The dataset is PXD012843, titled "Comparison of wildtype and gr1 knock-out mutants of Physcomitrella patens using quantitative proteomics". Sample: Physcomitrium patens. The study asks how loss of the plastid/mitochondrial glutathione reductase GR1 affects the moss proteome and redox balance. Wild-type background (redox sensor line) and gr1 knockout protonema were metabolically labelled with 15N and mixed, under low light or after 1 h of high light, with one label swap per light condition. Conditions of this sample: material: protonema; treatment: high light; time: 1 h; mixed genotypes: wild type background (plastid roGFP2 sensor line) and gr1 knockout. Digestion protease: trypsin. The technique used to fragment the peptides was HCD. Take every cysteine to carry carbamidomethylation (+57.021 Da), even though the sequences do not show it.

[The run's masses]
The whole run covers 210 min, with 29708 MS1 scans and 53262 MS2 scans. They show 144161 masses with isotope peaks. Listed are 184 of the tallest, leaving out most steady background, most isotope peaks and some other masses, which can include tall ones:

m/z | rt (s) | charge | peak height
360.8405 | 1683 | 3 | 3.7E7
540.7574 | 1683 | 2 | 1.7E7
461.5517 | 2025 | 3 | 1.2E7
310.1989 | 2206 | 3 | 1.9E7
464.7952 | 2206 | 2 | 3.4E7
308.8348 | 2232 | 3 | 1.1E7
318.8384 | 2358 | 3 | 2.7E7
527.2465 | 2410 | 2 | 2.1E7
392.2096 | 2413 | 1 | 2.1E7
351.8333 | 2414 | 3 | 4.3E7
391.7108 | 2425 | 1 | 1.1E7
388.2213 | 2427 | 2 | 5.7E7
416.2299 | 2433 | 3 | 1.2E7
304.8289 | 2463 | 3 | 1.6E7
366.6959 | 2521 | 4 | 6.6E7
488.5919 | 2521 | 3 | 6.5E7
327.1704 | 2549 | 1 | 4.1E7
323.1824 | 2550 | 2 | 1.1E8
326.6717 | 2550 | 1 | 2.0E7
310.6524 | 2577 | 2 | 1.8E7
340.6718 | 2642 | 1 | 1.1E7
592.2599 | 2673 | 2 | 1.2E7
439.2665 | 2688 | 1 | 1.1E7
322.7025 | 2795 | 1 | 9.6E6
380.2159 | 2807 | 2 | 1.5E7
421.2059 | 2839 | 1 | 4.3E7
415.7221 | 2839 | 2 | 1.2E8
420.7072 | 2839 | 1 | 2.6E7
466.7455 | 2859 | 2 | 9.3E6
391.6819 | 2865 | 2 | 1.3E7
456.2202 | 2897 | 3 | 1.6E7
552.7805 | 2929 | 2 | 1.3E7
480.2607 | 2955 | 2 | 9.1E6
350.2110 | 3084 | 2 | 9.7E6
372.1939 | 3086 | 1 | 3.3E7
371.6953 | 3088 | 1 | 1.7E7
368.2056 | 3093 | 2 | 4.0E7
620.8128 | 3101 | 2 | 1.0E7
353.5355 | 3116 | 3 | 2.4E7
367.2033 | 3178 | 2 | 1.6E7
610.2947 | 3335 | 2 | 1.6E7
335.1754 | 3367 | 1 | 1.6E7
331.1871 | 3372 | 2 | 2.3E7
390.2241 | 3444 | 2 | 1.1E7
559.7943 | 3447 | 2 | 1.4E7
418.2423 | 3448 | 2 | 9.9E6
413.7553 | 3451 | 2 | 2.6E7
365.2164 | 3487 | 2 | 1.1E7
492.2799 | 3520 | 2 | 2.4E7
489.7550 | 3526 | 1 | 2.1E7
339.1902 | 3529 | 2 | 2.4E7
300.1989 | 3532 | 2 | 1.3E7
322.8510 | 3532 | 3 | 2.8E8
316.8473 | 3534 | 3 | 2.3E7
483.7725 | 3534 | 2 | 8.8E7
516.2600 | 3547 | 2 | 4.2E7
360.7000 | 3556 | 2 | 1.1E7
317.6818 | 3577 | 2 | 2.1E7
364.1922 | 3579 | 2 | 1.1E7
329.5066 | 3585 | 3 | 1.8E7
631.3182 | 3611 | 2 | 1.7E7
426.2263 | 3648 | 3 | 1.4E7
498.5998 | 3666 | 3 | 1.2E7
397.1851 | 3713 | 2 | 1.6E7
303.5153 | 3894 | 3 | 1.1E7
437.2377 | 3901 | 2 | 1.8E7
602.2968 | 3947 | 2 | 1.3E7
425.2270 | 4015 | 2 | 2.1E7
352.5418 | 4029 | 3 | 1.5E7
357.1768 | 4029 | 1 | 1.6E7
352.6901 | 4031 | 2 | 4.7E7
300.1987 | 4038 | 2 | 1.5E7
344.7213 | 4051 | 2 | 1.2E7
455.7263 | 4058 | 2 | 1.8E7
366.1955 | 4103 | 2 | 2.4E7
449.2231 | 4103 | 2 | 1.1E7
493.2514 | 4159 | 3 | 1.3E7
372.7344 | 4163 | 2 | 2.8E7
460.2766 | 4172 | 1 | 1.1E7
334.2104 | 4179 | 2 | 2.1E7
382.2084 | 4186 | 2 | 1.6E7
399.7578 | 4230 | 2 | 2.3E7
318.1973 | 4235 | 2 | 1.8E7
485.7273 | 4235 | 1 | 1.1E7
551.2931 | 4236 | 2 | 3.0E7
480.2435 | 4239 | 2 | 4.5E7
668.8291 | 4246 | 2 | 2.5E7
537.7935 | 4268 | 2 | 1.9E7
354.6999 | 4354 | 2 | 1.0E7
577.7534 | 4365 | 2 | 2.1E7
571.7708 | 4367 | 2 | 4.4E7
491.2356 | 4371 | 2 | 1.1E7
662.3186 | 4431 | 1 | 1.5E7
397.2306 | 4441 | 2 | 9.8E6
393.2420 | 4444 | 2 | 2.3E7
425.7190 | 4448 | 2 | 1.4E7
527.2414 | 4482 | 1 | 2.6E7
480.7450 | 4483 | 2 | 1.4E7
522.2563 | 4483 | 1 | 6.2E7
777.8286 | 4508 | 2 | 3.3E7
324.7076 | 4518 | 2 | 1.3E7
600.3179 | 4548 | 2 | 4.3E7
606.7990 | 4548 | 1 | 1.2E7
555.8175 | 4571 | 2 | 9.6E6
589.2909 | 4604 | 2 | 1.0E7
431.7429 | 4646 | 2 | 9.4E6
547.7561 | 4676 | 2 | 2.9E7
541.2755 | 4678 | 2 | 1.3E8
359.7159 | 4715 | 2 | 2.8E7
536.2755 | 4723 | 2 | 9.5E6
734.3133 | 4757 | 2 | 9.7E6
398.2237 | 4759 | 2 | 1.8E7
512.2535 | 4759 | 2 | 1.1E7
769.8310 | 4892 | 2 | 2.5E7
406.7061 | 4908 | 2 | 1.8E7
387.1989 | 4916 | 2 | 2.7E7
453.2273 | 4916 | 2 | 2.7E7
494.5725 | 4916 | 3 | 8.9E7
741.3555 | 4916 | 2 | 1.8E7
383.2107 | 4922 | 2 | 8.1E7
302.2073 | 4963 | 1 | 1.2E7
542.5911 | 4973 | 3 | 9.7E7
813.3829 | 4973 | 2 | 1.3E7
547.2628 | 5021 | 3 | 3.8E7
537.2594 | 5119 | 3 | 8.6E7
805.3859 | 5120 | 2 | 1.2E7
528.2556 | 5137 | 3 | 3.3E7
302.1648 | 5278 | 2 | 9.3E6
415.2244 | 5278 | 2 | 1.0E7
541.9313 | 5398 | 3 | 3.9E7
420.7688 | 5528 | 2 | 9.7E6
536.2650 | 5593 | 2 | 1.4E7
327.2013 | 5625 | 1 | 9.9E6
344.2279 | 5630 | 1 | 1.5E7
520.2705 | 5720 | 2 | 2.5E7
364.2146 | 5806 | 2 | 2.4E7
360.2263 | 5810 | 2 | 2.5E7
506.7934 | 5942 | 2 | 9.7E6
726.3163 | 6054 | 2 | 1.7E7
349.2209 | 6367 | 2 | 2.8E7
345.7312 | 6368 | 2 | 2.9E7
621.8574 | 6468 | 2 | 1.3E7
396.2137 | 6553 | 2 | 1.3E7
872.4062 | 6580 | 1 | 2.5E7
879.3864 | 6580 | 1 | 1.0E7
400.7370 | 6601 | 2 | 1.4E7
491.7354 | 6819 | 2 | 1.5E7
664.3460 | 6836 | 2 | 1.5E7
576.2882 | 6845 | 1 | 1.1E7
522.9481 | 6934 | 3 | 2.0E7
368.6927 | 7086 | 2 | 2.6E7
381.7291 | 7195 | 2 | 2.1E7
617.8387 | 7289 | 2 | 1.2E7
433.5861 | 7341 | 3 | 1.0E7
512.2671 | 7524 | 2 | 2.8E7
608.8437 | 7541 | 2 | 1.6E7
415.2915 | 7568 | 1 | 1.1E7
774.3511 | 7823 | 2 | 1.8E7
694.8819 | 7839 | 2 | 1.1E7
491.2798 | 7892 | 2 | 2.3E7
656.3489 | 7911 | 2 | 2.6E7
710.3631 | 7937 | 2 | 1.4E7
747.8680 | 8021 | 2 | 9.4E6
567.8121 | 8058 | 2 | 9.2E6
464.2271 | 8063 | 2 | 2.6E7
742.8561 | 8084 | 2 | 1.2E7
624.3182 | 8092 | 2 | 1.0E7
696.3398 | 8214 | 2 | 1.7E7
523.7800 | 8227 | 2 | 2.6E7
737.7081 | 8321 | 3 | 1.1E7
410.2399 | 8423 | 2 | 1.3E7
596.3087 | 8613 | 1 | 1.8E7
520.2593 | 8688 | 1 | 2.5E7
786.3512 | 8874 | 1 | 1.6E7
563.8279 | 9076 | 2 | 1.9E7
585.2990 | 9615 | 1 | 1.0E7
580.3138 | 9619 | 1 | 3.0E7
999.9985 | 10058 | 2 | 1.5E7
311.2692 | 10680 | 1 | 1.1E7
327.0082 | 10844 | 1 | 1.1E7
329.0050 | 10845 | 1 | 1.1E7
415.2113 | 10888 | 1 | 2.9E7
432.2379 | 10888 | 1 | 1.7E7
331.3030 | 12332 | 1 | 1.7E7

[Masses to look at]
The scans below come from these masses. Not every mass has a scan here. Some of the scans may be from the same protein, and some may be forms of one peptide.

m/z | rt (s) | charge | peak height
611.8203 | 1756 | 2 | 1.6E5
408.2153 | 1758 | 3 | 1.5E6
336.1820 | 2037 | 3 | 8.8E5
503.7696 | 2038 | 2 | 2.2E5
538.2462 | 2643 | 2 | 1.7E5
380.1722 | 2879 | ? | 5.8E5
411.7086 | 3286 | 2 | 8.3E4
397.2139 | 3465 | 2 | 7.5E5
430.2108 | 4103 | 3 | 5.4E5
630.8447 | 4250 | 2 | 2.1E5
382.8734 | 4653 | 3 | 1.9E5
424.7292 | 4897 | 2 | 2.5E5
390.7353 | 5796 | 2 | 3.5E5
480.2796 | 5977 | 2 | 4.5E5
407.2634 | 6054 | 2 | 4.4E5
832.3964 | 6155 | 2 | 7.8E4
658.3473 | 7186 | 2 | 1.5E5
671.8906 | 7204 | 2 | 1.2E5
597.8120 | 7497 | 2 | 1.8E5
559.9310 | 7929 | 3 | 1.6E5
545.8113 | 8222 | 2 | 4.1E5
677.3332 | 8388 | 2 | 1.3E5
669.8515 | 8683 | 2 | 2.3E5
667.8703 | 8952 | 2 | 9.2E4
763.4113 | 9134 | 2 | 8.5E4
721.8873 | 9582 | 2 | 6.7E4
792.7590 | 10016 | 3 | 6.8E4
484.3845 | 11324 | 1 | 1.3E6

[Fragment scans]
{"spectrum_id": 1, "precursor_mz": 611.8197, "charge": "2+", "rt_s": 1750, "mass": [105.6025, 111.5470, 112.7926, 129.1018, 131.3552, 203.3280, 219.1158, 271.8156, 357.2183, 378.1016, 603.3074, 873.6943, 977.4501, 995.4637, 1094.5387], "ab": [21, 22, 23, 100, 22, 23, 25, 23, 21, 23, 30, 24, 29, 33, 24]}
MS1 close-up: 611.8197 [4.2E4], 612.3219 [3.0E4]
Top hit: KVEADKEFEK
Reliability: 0.90
Protein: Hyaluronan/mRNA-binding protein domain-containing protein (LOC112293191, A9U338)
Ions assigned:
  129.1018 y1-H2O
  357.2183 b3
  603.3074 prec-NH3(2+)
  977.4501 y8-H2O
  995.4637 y8
  1094.5387 y9

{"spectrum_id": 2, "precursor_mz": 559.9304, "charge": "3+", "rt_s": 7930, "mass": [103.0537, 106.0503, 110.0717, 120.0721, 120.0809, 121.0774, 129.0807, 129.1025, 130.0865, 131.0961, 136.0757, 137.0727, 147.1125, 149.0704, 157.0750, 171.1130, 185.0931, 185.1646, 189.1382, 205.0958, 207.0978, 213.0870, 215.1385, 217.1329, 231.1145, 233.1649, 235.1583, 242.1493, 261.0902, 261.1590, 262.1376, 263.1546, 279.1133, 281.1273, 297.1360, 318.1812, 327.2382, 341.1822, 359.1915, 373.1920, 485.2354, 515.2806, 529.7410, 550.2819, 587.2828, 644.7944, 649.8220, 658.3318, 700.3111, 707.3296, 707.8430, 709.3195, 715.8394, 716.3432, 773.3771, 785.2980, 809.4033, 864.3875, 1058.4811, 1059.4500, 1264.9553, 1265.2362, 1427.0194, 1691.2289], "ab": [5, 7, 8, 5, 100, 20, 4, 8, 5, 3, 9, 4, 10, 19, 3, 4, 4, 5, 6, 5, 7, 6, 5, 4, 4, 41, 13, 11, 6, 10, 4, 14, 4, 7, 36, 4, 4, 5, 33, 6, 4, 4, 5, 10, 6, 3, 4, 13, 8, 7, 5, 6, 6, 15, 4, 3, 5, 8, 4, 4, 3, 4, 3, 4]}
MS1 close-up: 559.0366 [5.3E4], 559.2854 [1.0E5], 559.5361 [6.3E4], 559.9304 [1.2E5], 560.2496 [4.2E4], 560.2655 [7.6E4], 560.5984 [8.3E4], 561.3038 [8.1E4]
Top hit: FLEMVGHYNPMPDK
Reliability: 0.99
Protein: Plastid ribosomal protein S16 (LOC112288211, A0A2K1JUP4)
Ions assigned:
  110.0717 imm(H)
  120.0809 imm(F)
  129.1025 y1-H2O
  130.0865 y1-NH3
  136.0757 imm(Y)
  147.1125 y1
  185.0931 internal PD-CO
  213.0870 internal PD
  231.1145 internal MV
  233.1649 a2
  261.0902 internal EM
  261.1590 b2
  262.1376 y2
  341.1822 y3-H2O
  359.1915 y3
  529.7410 y9(2+)
  587.2828 y5
  644.7944 y11(2+)
  700.3111 b12-NH3(2+)
  709.3195 y12(2+)
  864.3875 y7
  1058.4811 y9

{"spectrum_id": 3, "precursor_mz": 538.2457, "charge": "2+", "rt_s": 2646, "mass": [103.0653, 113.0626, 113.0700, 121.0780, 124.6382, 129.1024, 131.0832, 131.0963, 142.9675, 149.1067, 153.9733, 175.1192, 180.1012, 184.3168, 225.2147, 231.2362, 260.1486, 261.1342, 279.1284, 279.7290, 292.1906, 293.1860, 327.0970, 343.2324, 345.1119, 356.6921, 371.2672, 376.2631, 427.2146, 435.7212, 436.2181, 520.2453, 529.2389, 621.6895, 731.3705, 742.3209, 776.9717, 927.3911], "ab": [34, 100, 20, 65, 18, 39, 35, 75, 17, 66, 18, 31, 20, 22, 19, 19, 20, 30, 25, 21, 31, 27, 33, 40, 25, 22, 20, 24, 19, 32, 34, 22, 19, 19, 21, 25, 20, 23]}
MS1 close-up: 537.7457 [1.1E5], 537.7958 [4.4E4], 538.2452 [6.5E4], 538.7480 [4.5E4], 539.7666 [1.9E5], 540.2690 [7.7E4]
Top hit: none found

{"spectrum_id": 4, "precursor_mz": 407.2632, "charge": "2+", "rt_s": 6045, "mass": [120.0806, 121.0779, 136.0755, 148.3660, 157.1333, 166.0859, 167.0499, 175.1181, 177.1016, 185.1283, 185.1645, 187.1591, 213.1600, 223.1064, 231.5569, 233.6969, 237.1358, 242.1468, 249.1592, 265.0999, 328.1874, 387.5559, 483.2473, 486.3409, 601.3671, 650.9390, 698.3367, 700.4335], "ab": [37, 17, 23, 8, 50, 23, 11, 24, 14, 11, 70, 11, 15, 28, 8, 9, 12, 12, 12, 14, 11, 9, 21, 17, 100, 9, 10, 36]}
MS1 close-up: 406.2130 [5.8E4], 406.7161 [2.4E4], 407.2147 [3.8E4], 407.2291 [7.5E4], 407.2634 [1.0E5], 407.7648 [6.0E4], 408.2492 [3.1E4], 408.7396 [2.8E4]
Top hit: IVDVLVR
Reliability: 0.95
Protein: Uridine 5'-monophosphate synthase (LOC112280381, A9RSH8)
Ions assigned:
  175.1181 y1
  185.1645 a2
  213.1600 b2
  328.1874 b3
  486.3409 y4
  601.3671 y5
  700.4335 y6

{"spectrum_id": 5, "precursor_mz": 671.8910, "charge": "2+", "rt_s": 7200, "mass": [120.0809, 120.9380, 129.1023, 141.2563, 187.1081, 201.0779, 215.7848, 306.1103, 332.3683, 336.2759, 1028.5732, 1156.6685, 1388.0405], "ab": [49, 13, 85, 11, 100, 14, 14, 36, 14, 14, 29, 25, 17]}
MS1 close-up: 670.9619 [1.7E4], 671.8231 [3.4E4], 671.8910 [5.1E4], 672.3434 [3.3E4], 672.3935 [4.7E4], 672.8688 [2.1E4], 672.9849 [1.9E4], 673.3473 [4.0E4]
Top hit: KPVSINEFLKPA
Reliability: 0.60
Protein: Hyaluronan/mRNA-binding protein domain-containing protein (LOC112293191, A9U338), if the peptide is right
Ions assigned:
  120.0809 imm(F)
  187.1081 y2
  1028.5732 b9
  1156.6685 b10

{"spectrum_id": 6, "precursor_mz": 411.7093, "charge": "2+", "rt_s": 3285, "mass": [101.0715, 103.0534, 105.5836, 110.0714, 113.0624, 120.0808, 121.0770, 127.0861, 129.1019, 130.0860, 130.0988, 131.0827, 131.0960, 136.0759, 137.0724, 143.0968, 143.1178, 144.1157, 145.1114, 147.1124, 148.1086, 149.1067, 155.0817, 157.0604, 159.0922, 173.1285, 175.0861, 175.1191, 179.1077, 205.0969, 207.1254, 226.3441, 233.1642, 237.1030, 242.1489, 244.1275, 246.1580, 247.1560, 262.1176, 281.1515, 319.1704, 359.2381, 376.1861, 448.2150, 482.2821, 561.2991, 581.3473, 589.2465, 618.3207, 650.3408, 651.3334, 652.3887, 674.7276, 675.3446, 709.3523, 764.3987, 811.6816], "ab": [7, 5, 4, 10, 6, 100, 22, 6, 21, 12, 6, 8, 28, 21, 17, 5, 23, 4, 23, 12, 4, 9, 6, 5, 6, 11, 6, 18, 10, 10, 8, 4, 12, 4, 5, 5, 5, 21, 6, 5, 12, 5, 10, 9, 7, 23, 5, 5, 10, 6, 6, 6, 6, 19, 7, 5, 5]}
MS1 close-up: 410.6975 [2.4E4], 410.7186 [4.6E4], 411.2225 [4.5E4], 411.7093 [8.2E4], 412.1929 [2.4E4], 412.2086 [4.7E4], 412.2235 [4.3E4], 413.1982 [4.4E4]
Top hit: FGGIEGSR
Reliability: 0.99
Protein: Protein-lysine N-methyltransferase PHYPA_020227 (LOC112291977, A0A2K1JEI9)
Ions assigned:
  120.0808 imm(F)
  175.1191 y1
  205.0969 b2
  262.1176 b3
  281.1515 y5(2+)
  319.1704 y3
  448.2150 y4
  561.2991 y5
  618.3207 y6
  675.3446 y7

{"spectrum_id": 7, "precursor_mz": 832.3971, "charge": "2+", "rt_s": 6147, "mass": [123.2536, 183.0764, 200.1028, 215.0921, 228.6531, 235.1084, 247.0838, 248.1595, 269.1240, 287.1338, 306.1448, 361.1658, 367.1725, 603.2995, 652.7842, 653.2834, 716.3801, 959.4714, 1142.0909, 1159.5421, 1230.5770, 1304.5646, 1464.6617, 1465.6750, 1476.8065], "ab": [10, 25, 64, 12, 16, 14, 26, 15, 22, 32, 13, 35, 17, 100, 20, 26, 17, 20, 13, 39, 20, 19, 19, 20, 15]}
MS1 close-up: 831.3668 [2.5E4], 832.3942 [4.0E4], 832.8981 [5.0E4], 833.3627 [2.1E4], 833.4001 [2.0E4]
Top hit: AQSFAAENELPEETK
Reliability: 0.99
Protein: Gfo/Idh/MocA-like oxidoreductase N-terminal domain-containing protein (LOC112276139, A9RHY9)
Ions assigned:
  183.0764 b2-NH3
  200.1028 b2
  235.1084 internal SF
  248.1595 y2
  269.1240 b3-H2O
  287.1338 b3
  306.1448 internal SFA
  603.2995 y5
  716.3801 y6
  959.4714 y8
  1159.5421 y10
  1230.5770 y11
  1464.6617 y13
  1465.6750 y13 iso1

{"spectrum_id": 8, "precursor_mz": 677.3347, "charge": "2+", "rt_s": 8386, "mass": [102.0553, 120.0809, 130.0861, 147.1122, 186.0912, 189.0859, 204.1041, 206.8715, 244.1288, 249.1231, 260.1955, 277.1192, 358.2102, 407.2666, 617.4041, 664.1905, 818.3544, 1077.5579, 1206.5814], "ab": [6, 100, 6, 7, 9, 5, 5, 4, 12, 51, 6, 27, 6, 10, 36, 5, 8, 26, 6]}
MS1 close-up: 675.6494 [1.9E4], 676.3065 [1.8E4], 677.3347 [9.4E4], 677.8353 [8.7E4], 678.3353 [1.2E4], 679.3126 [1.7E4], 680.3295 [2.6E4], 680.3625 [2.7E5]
Top hit: FESEEDPLFLK
Reliability: 0.99
Protein: trans-cinnamate 4-monooxygenase (LOC112277388, A0A2K1IEE9)
Ions assigned:
  102.0553 imm(E)
  120.0809 imm(F)
  130.0861 y1-NH3
  147.1122 y1
  249.1231 a2
  260.1955 y2
  277.1192 b2
  358.2102 y6-NH3(2+)
  407.2666 y3
  617.4041 y5
  1077.5579 y9
  1206.5814 y10

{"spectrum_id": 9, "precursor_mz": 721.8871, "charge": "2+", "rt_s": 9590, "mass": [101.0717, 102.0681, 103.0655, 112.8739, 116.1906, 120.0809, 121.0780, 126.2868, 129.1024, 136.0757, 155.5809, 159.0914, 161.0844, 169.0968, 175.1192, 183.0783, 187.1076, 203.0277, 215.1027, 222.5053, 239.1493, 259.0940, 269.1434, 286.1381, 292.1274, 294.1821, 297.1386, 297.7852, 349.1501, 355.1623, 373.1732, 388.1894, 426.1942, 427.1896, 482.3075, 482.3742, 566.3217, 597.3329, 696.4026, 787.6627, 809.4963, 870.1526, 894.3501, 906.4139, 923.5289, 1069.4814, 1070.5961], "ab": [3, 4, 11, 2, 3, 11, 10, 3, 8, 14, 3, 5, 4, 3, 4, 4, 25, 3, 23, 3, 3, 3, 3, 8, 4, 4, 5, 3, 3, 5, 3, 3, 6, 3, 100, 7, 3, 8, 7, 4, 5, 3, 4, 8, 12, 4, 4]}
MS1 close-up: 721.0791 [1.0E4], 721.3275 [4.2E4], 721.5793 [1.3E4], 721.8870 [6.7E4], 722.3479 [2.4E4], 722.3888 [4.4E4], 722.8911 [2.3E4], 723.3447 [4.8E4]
Top hit: DVASFNLVDPPLR
Reliability: 0.99
Protein: L-ascorbate oxidase (LOC112280552, A0A2K1KTP9)
Ions assigned:
  120.0809 imm(F)
  175.1192 y1
  187.1076 a2
  215.1027 b2
  286.1381 b3
  349.1501 internal SFN
  355.1623 b4-H2O
  373.1732 b4
  482.3075 y4
  597.3329 y5
  696.4026 y6
  809.4963 y7
  923.5289 y8
  1070.5961 y9

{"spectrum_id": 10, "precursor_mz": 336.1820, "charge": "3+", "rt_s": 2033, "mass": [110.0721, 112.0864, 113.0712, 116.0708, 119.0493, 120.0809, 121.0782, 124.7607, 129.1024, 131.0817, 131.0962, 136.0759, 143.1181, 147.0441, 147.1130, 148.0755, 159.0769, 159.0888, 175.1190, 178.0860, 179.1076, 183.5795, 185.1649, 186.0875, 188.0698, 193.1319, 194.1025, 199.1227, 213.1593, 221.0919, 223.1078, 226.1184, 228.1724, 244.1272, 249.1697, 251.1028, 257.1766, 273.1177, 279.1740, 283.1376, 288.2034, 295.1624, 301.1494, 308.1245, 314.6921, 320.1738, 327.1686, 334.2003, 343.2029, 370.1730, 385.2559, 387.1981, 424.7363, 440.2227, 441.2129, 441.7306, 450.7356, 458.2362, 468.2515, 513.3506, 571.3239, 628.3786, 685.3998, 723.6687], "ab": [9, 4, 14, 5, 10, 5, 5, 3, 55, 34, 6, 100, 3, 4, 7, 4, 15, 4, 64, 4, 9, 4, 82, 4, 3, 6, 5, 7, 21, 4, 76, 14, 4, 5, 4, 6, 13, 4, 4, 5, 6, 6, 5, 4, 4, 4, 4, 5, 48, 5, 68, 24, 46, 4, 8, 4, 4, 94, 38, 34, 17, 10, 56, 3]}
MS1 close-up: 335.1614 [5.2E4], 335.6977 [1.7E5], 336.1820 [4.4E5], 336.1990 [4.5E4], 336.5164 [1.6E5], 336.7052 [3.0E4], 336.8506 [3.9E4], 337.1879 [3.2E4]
Top hit: ASYGDKPLR
Reliability: 0.99
Protein: Hyaluronan/mRNA-binding protein domain-containing protein (LOC112293191, A9U338)
Ions assigned:
  112.0864 imm(R-NH3)
  131.0817 a2
  136.0759 imm(Y)
  159.0769 b2
  175.1190 y1
  193.1319 y3(2+)
  221.0919 internal YG
  223.1078 internal SY-CO
  244.1272 internal DK
  251.1028 internal SY
  257.1766 y4(2+)
  288.2034 y2
  301.1494 internal GDK
  308.1245 internal SYG
  314.6921 y5(2+)
  334.2003 y6-H2O(2+)
  343.2029 y6(2+)
  385.2559 y3
  424.7363 y7(2+)
  468.2515 y8(2+)
  513.3506 y4
  628.3786 y5
  685.3998 y6

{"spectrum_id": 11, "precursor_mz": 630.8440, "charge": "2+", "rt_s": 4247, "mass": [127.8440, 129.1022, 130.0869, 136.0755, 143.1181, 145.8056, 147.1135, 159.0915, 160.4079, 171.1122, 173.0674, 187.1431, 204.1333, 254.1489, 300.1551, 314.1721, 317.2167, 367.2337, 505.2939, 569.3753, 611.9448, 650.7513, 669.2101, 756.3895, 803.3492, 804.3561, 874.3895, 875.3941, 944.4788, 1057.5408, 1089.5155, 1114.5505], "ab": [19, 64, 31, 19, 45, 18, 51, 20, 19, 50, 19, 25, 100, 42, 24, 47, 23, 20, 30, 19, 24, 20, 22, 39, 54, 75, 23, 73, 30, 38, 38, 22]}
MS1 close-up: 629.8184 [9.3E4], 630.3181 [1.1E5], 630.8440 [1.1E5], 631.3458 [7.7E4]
Top hit: IREELDSTLGK
Reliability: 0.85
Protein: trans-cinnamate 4-monooxygenase (LOC112277388, A0A2K1IEE9)
Ions assigned:
  129.1022 y1-H2O
  130.0869 y1-NH3
  147.1135 y1
  204.1333 y2
  317.2167 y3
  505.2939 y5
  756.3895 b6
  944.4788 b8
  1057.5408 b9

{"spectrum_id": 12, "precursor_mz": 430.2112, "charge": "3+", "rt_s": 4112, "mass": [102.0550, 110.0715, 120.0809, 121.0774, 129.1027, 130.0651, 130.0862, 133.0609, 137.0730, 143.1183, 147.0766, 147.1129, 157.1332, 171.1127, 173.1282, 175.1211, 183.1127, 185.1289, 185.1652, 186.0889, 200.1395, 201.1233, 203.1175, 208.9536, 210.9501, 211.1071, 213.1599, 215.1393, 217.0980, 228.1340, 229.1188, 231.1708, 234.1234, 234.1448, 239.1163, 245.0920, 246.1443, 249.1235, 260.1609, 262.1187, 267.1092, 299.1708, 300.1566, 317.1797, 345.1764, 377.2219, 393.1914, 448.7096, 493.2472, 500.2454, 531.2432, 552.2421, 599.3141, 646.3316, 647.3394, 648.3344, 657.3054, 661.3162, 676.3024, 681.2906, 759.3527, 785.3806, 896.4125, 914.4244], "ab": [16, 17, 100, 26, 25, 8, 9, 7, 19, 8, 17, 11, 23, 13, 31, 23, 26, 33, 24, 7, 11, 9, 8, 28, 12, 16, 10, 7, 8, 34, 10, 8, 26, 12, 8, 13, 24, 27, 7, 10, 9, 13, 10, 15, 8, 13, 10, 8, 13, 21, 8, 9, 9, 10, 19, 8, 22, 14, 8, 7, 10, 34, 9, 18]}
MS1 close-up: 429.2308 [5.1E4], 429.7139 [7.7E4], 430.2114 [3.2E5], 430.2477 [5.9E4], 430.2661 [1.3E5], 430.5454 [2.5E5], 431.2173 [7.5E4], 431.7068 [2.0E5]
Top hit: LNFEGEVHESK
Reliability: 0.99
Protein: C2 domain-containing protein (LOC112283620, A0A7I4E3H3)
Ions assigned:
  102.0550 imm(E)
  110.0715 imm(H)
  120.0809 imm(F)
  129.1027 y1-H2O
  130.0862 y1-NH3
  147.1129 y1
  200.1395 a2
  211.1071 b2-NH3
  228.1340 b2
  234.1448 y2
  300.1566 y5(2+)
  345.1764 y3-H2O
  393.1914 y7(2+)
  448.7096 y8-H2O(2+)
  500.2454 y4
  531.2432 y9(2+)
  599.3141 y5
  785.3806 y7
  896.4125 y8-H2O
  914.4244 y8

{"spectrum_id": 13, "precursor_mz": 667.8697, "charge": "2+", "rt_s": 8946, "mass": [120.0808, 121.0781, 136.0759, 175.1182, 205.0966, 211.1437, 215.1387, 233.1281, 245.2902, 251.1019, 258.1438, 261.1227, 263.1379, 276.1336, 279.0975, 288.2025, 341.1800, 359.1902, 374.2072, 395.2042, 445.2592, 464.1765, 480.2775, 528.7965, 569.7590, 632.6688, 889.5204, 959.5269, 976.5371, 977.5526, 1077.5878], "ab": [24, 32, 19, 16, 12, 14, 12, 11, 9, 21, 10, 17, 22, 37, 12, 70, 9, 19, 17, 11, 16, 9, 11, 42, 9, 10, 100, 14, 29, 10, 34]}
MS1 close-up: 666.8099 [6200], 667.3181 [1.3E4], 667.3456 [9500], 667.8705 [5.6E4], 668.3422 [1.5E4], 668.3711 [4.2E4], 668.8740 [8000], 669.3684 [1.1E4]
Top hit: SGITSPIYIDLR
Reliability: 0.90
Protein: Uridine 5'-monophosphate synthase (LOC112280381, A9RSH8)
Ions assigned:
  136.0759 imm(Y)
  175.1182 y1
  211.1437 internal PI
  215.1387 internal IT
  258.1438 b3
  288.2025 y2
  341.1800 b4-H2O
  359.1902 b4
  374.2072 internal PIY
  445.2592 y7(2+)
  889.5204 y7
  959.5269 y8-NH3
  976.5371 y8
  1077.5878 y9

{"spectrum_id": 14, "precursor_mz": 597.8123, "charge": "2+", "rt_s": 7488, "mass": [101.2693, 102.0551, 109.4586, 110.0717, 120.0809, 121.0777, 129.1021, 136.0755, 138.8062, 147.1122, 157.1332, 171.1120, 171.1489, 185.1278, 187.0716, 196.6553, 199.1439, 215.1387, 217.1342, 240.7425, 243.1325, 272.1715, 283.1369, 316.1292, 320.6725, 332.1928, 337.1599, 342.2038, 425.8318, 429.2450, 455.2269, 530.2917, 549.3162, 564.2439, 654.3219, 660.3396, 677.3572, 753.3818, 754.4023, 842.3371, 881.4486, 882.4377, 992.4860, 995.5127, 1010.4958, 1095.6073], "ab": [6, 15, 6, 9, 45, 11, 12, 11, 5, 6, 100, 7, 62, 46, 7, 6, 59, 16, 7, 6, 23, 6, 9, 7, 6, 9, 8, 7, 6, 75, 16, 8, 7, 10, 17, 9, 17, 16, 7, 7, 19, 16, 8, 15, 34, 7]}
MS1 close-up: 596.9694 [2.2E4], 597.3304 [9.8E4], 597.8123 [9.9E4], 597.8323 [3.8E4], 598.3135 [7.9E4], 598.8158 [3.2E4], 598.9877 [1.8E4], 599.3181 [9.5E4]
Top hit: AIEGFFTPGQK
Reliability: 0.99
Protein: Uridine 5'-monophosphate synthase (LOC112280381, A9RSH8)
Ions assigned:
  102.0551 imm(E)
  120.0809 imm(F)
  129.1021 y1-H2O
  147.1122 y1
  157.1332 a2
  185.1278 b2
  187.0716 internal EG
  215.1387 internal IE-CO
  243.1325 internal IE
  283.1369 internal PGQ
  332.1928 y3
  429.2450 y4
  530.2917 y5
  660.3396 y6-NH3
  677.3572 y6
  881.4486 y8
  992.4860 y9-H2O
  1010.4958 y9

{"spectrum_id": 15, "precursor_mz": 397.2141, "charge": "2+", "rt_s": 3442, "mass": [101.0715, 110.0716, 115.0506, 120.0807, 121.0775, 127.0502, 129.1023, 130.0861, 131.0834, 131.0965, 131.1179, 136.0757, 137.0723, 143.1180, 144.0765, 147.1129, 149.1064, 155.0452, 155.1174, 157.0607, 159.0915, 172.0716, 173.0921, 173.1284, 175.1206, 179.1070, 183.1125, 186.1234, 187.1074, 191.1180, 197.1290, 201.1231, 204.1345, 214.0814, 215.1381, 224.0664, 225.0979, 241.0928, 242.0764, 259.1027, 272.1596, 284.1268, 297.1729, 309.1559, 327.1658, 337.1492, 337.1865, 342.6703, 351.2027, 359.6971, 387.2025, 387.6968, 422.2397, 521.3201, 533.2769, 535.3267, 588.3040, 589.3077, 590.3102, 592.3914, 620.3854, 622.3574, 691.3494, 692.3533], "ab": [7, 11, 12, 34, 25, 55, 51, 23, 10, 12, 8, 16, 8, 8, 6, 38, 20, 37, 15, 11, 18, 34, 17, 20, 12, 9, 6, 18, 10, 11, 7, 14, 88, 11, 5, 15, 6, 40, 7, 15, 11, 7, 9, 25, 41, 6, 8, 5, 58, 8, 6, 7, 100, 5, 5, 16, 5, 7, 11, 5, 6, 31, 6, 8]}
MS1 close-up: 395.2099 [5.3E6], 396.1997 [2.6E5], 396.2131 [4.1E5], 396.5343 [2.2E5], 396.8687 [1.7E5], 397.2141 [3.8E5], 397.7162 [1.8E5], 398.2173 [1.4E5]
Top hit: GNSIAFGK
Reliability: 0.99
Protein: Large ribosomal subunit protein uL16c (rpl16, Q6YXK9)
Ions assigned:
  120.0807 imm(F)
  129.1023 y1-H2O
  130.0861 y1-NH3
  144.0765 a2
  147.1129 y1
  155.0452 b2-NH3
  172.0716 b2
  173.1284 internal SI-CO
  183.1125 internal SI-H2O
  186.1234 y2-H2O
  187.1074 y2-NH3
  201.1231 internal SI
  204.1345 y2
  241.0928 b3-H2O
  242.0764 b3-NH3
  259.1027 b3
  272.1596 internal SIA
  351.2027 y3
  359.6971 y7-H2O(2+)
  422.2397 y4
  535.3267 y5
  622.3574 y6

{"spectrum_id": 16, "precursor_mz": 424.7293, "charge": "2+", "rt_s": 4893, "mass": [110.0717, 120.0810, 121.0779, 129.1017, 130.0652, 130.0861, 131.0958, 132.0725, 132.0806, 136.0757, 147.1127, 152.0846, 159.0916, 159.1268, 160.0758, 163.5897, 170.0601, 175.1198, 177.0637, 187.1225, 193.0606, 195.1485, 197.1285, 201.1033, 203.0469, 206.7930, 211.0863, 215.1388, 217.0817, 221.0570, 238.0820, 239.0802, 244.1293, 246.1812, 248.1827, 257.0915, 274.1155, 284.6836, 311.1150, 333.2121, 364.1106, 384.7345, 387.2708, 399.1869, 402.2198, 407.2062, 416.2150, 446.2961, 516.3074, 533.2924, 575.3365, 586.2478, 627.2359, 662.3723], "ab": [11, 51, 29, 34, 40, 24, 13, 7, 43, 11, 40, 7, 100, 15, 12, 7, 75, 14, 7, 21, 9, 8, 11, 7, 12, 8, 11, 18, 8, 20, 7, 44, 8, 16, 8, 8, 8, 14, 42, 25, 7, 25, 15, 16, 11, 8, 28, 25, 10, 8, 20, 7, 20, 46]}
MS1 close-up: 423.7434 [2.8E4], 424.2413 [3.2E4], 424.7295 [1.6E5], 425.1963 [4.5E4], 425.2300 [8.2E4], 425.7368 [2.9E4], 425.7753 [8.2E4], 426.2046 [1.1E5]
Top hit: WSEISVK
Reliability: 0.99
Protein: Gfo/Idh/MocA-like oxidoreductase N-terminal domain-containing protein (LOC112276139, A9RHY9)
Ions assigned:
  129.1017 y1-H2O
  130.0861 y1-NH3
  147.1127 y1
  159.0916 imm(W)
  215.1388 y4-NH3(2+)
  246.1812 y2
  274.1155 b2
  333.2121 y3
  416.2150 prec-NH3(2+)
  446.2961 y4
  575.3365 y5
  662.3723 y6

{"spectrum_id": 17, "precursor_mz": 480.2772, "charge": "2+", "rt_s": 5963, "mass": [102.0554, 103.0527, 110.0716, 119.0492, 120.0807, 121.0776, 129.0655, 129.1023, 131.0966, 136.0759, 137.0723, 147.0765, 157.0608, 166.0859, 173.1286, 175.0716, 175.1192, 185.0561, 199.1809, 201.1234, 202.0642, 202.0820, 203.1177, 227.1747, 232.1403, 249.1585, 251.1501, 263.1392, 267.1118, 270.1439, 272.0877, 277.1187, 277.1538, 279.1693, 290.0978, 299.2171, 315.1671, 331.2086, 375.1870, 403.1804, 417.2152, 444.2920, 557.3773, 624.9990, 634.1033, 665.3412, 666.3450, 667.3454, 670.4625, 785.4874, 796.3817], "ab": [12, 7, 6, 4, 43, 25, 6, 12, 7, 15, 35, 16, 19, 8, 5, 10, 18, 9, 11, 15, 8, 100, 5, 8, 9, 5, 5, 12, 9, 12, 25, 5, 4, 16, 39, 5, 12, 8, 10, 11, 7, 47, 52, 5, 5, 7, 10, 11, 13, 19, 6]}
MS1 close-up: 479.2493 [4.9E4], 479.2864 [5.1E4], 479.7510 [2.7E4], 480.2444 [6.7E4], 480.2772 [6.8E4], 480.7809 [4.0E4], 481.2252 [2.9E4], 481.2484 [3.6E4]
Top hit: SSDIIIVGR
Reliability: 0.90
Protein: Uridine 5'-monophosphate synthase (LOC112280381, A9RSH8)
Ions assigned:
  147.0765 a2
  157.0608 b2-H2O
  175.0716 b2
  175.1192 y1
  232.1403 y2
  272.0877 b3-H2O
  290.0978 b3
  331.2086 y3
  375.1870 a4
  403.1804 b4
  444.2920 y4
  557.3773 y5
  670.4625 y6
  785.4874 y7

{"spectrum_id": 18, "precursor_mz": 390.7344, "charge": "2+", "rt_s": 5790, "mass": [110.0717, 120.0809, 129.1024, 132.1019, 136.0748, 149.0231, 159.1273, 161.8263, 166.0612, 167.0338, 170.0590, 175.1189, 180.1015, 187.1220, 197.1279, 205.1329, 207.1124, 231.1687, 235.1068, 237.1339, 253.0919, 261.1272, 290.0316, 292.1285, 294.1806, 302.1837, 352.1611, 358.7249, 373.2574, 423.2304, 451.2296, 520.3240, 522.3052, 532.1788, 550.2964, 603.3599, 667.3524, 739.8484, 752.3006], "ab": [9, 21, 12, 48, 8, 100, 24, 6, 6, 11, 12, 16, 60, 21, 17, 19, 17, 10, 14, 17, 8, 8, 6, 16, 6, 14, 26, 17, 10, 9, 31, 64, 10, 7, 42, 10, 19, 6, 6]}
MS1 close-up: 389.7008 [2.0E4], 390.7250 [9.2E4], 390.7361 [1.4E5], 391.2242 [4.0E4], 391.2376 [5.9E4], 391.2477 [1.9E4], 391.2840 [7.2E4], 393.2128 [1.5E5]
Top hit: VHDVVVL
Reliability: 0.95
Protein: Uridine 5'-monophosphate synthase (LOC112280381, A9RSH8)
Ions assigned:
  110.0717 imm(H)
  132.1019 y1
  231.1687 y2
  237.1339 b2
  352.1611 b3
  451.2296 b4
  522.3052 a5
  550.2964 b5

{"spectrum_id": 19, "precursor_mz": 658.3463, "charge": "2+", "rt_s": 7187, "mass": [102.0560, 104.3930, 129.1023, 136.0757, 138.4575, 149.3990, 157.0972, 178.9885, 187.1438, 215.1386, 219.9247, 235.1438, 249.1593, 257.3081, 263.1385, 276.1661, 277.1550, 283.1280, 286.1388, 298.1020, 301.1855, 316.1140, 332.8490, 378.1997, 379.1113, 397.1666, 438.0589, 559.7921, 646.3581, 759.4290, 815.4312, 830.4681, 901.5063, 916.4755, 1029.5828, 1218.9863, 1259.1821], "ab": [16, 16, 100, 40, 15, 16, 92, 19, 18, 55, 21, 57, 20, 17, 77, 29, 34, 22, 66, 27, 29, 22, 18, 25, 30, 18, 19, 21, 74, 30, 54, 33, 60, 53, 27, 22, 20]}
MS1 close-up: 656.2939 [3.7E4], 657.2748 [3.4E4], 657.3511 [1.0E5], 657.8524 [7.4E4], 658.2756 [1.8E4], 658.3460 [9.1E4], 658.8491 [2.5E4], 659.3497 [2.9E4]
Top hit: EADVAAIGAIETR
Reliability: 0.99
Protein: Acetolactate synthase (PHYPA_025451, A0A2K1IW54)
Ions assigned:
  102.0560 a1
  276.1661 y2
  286.1388 internal ADV
  298.1020 b3-H2O
  316.1140 b3
  397.1666 b4-H2O
  646.3581 y6
  759.4290 y7
  830.4681 y8
  901.5063 y9

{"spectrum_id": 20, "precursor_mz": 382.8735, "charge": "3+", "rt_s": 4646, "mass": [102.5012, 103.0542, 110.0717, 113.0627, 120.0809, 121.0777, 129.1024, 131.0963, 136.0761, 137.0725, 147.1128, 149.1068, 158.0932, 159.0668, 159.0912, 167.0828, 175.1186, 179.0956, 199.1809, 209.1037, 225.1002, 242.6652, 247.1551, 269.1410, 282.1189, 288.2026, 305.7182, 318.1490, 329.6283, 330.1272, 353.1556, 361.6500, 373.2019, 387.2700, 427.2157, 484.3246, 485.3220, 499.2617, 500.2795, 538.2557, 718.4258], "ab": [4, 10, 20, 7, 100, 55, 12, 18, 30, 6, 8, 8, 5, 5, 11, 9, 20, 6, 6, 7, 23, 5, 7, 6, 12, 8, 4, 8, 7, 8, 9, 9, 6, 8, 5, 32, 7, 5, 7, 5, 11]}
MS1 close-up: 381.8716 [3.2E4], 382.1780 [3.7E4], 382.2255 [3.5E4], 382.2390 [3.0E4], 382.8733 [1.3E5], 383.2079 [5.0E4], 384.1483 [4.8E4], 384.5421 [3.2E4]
Top hit: FGSHAYPVLR
Reliability: 0.99
Protein: C2 domain-containing protein (LOC112283620, A0A7I4E3H3)
Ions assigned:
  110.0717 imm(H)
  120.0809 imm(F)
  136.0761 imm(Y)
  158.0932 y1-NH3
  175.1186 y1
  209.1037 internal HA
  242.6652 y4(2+)
  282.1189 internal GSH
  288.2026 y2
  353.1556 internal GSHA
  387.2700 y3
  484.3246 y4
  718.4258 y6

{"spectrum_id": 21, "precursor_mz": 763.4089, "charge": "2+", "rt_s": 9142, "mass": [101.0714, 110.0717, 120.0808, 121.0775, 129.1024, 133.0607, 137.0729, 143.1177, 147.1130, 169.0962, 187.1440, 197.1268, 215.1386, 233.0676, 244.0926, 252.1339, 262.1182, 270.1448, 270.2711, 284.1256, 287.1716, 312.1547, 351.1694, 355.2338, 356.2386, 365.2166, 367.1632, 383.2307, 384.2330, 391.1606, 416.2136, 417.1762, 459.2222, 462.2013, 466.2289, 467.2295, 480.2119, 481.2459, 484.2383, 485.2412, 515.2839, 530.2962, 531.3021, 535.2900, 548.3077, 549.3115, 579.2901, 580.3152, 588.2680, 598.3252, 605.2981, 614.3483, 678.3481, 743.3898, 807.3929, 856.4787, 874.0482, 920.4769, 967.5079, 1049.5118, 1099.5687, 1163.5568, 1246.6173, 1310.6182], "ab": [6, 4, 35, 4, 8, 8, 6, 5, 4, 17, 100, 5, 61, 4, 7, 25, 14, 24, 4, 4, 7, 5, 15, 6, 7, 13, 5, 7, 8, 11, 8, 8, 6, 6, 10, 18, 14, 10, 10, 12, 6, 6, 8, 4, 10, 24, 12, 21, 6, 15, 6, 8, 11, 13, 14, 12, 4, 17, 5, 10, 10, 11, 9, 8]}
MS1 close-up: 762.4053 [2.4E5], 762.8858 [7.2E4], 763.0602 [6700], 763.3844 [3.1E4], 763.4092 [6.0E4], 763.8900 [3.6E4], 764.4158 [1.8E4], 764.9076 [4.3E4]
Top hit: not identified

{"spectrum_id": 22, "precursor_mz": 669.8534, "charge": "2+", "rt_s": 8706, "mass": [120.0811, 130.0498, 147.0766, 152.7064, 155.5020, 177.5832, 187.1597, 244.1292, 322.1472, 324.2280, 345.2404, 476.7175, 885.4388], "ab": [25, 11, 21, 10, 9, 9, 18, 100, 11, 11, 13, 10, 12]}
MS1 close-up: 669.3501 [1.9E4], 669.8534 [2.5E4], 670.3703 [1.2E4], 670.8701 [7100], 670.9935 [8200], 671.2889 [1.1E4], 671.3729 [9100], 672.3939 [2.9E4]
Top hit: TPNSPPPPPPLPQ
Reliability: 0.70
Protein: Uncharacterized protein (PHYPA_009679, A0A2K1K9P0), if the peptide is right
Ions assigned:
  130.0498 y1-NH3
  147.0766 y1
  244.1292 y2
  885.4388 b9

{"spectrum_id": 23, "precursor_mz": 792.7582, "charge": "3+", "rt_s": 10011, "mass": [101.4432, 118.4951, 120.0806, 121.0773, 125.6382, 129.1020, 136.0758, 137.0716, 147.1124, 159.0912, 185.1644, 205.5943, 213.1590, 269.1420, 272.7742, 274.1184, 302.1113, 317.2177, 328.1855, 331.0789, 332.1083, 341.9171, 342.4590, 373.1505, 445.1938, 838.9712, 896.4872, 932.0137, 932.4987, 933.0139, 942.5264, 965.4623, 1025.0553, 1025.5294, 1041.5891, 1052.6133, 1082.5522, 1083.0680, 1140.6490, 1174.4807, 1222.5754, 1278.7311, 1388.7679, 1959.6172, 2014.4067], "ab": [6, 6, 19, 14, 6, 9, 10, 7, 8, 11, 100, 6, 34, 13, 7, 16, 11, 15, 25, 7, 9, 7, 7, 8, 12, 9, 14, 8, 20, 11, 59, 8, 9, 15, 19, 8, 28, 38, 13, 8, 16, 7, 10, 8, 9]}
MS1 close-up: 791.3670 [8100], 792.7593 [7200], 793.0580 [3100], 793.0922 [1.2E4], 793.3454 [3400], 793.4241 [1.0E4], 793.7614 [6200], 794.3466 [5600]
Top hit: IVDWADITNAHVVPGSGIVDGLK
Reliability: 0.90
Protein: Uridine 5'-monophosphate synthase (LOC112280381, A9RSH8)
Ions assigned:
  129.1020 y1-H2O
  147.1124 y1
  159.0912 imm(W)
  185.1644 a2
  213.1590 b2
  274.1184 internal DW-CO
  302.1113 internal DW
  317.2177 y3
  328.1855 b3
  373.1505 internal DWA
  838.9712 y17(2+)
  896.4872 y18(2+)
  932.0137 y19(2+)
  942.5264 y10
  1025.0553 y20(2+)
  1041.5891 y11
  1082.5522 y21(2+)
  1140.6490 y12

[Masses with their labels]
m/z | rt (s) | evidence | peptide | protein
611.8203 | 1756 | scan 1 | KVEADKEFEK | Hyaluronan/mRNA-binding protein domain-containing protein (A9U338)
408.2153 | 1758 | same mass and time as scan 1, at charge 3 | KVEADKEFEK | Hyaluronan/mRNA-binding protein domain-containing protein (A9U338)
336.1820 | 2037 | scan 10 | ASYGDKPLR | Hyaluronan/mRNA-binding protein domain-containing protein (A9U338)
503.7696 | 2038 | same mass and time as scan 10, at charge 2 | ASYGDKPLR | Hyaluronan/mRNA-binding protein domain-containing protein (A9U338)
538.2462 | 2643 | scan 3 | no label | -
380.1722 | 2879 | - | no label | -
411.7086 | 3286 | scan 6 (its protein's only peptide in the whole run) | FGGIEGSR | Protein-lysine N-methyltransferase PHYPA_020227 (A0A2K1JEI9) (rests on one peptide)
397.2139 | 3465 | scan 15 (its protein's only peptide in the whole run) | GNSIAFGK | rpl16 (rests on one peptide)
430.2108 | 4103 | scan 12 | LNFEGEVHESK | C2 domain-containing protein (A0A7I4E3H3)
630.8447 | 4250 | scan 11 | IREELDSTLGK | trans-cinnamate 4-monooxygenase (A0A2K1IEE9)
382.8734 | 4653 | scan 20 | FGSHAYPVLR | C2 domain-containing protein (A0A7I4E3H3)
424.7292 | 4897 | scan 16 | WSEISVK | Gfo/Idh/MocA-like oxidoreductase N-terminal domain-containing protein (A9RHY9)
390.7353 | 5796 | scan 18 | VHDVVVL | Uridine 5'-monophosphate synthase (A9RSH8)
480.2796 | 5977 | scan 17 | SSDIIIVGR | Uridine 5'-monophosphate synthase (A9RSH8)
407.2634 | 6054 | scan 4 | IVDVLVR | Uridine 5'-monophosphate synthase (A9RSH8)
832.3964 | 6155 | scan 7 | AQSFAAENELPEETK | Gfo/Idh/MocA-like oxidoreductase N-terminal domain-containing protein (A9RHY9)
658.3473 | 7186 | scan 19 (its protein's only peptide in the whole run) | EADVAAIGAIETR | Acetolactate synthase (A0A2K1IW54) (rests on one peptide)
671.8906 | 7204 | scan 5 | KPVSINEFLKPA (uncertain) | Hyaluronan/mRNA-binding protein domain-containing protein (A9U338), if the peptide is right
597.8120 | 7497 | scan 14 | AIEGFFTPGQK | Uridine 5'-monophosphate synthase (A9RSH8)
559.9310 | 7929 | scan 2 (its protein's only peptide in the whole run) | FLEMVGHYNPMPDK | Plastid ribosomal protein S16 (A0A2K1JUP4) (rests on one peptide)
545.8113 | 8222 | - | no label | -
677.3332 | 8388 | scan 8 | FESEEDPLFLK | trans-cinnamate 4-monooxygenase (A0A2K1IEE9)
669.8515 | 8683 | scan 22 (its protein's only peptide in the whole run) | TPNSPPPPPPLPQ (uncertain) | Uncharacterized protein (A0A2K1K9P0), if the peptide is right (rests on one peptide)
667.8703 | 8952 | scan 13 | SGITSPIYIDLR | Uridine 5'-monophosphate synthase (A9RSH8)
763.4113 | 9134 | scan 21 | no label | -
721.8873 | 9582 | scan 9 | DVASFNLVDPPLR | L-ascorbate oxidase (A0A2K1KTP9)
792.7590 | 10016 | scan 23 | IVDWADITNAHVVPGSGIVDGLK | Uridine 5'-monophosphate synthase (A9RSH8)
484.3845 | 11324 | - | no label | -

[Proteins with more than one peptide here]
- Scans 1 and 10: 2 peptides of Hyaluronan/mRNA-binding protein domain-containing protein (LOC112293191, A9U338). These scans cover residues 120-128 and 274-283 of its 403 residues. Scan 5 may belong here too.
- Scans 4, 13, 14, 17, 18 and 23: 6 peptides of Uridine 5'-monophosphate synthase (LOC112280381, A9RSH8). These scans cover residues 28-39, 104-114, 142-148, 175-181, 326-348 and 441-449 of its 476 residues.
- Scans 7 and 16: 2 peptides of Gfo/Idh/MocA-like oxidoreductase N-terminal domain-containing protein (LOC112276139, A9RHY9). These scans cover residues 42-56 and 335-341 of its 362 residues.
- Scans 8 and 11: 2 peptides of trans-cinnamate 4-monooxygenase (LOC112277388, A0A2K1IEE9). These scans cover residues 233-243 and 370-380 of its 542 residues.
- Scans 12 and 20: 2 peptides of C2 domain-containing protein (LOC112283620, A0A7I4E3H3). These scans cover residues 95-104 and 114-124 of its 376 residues.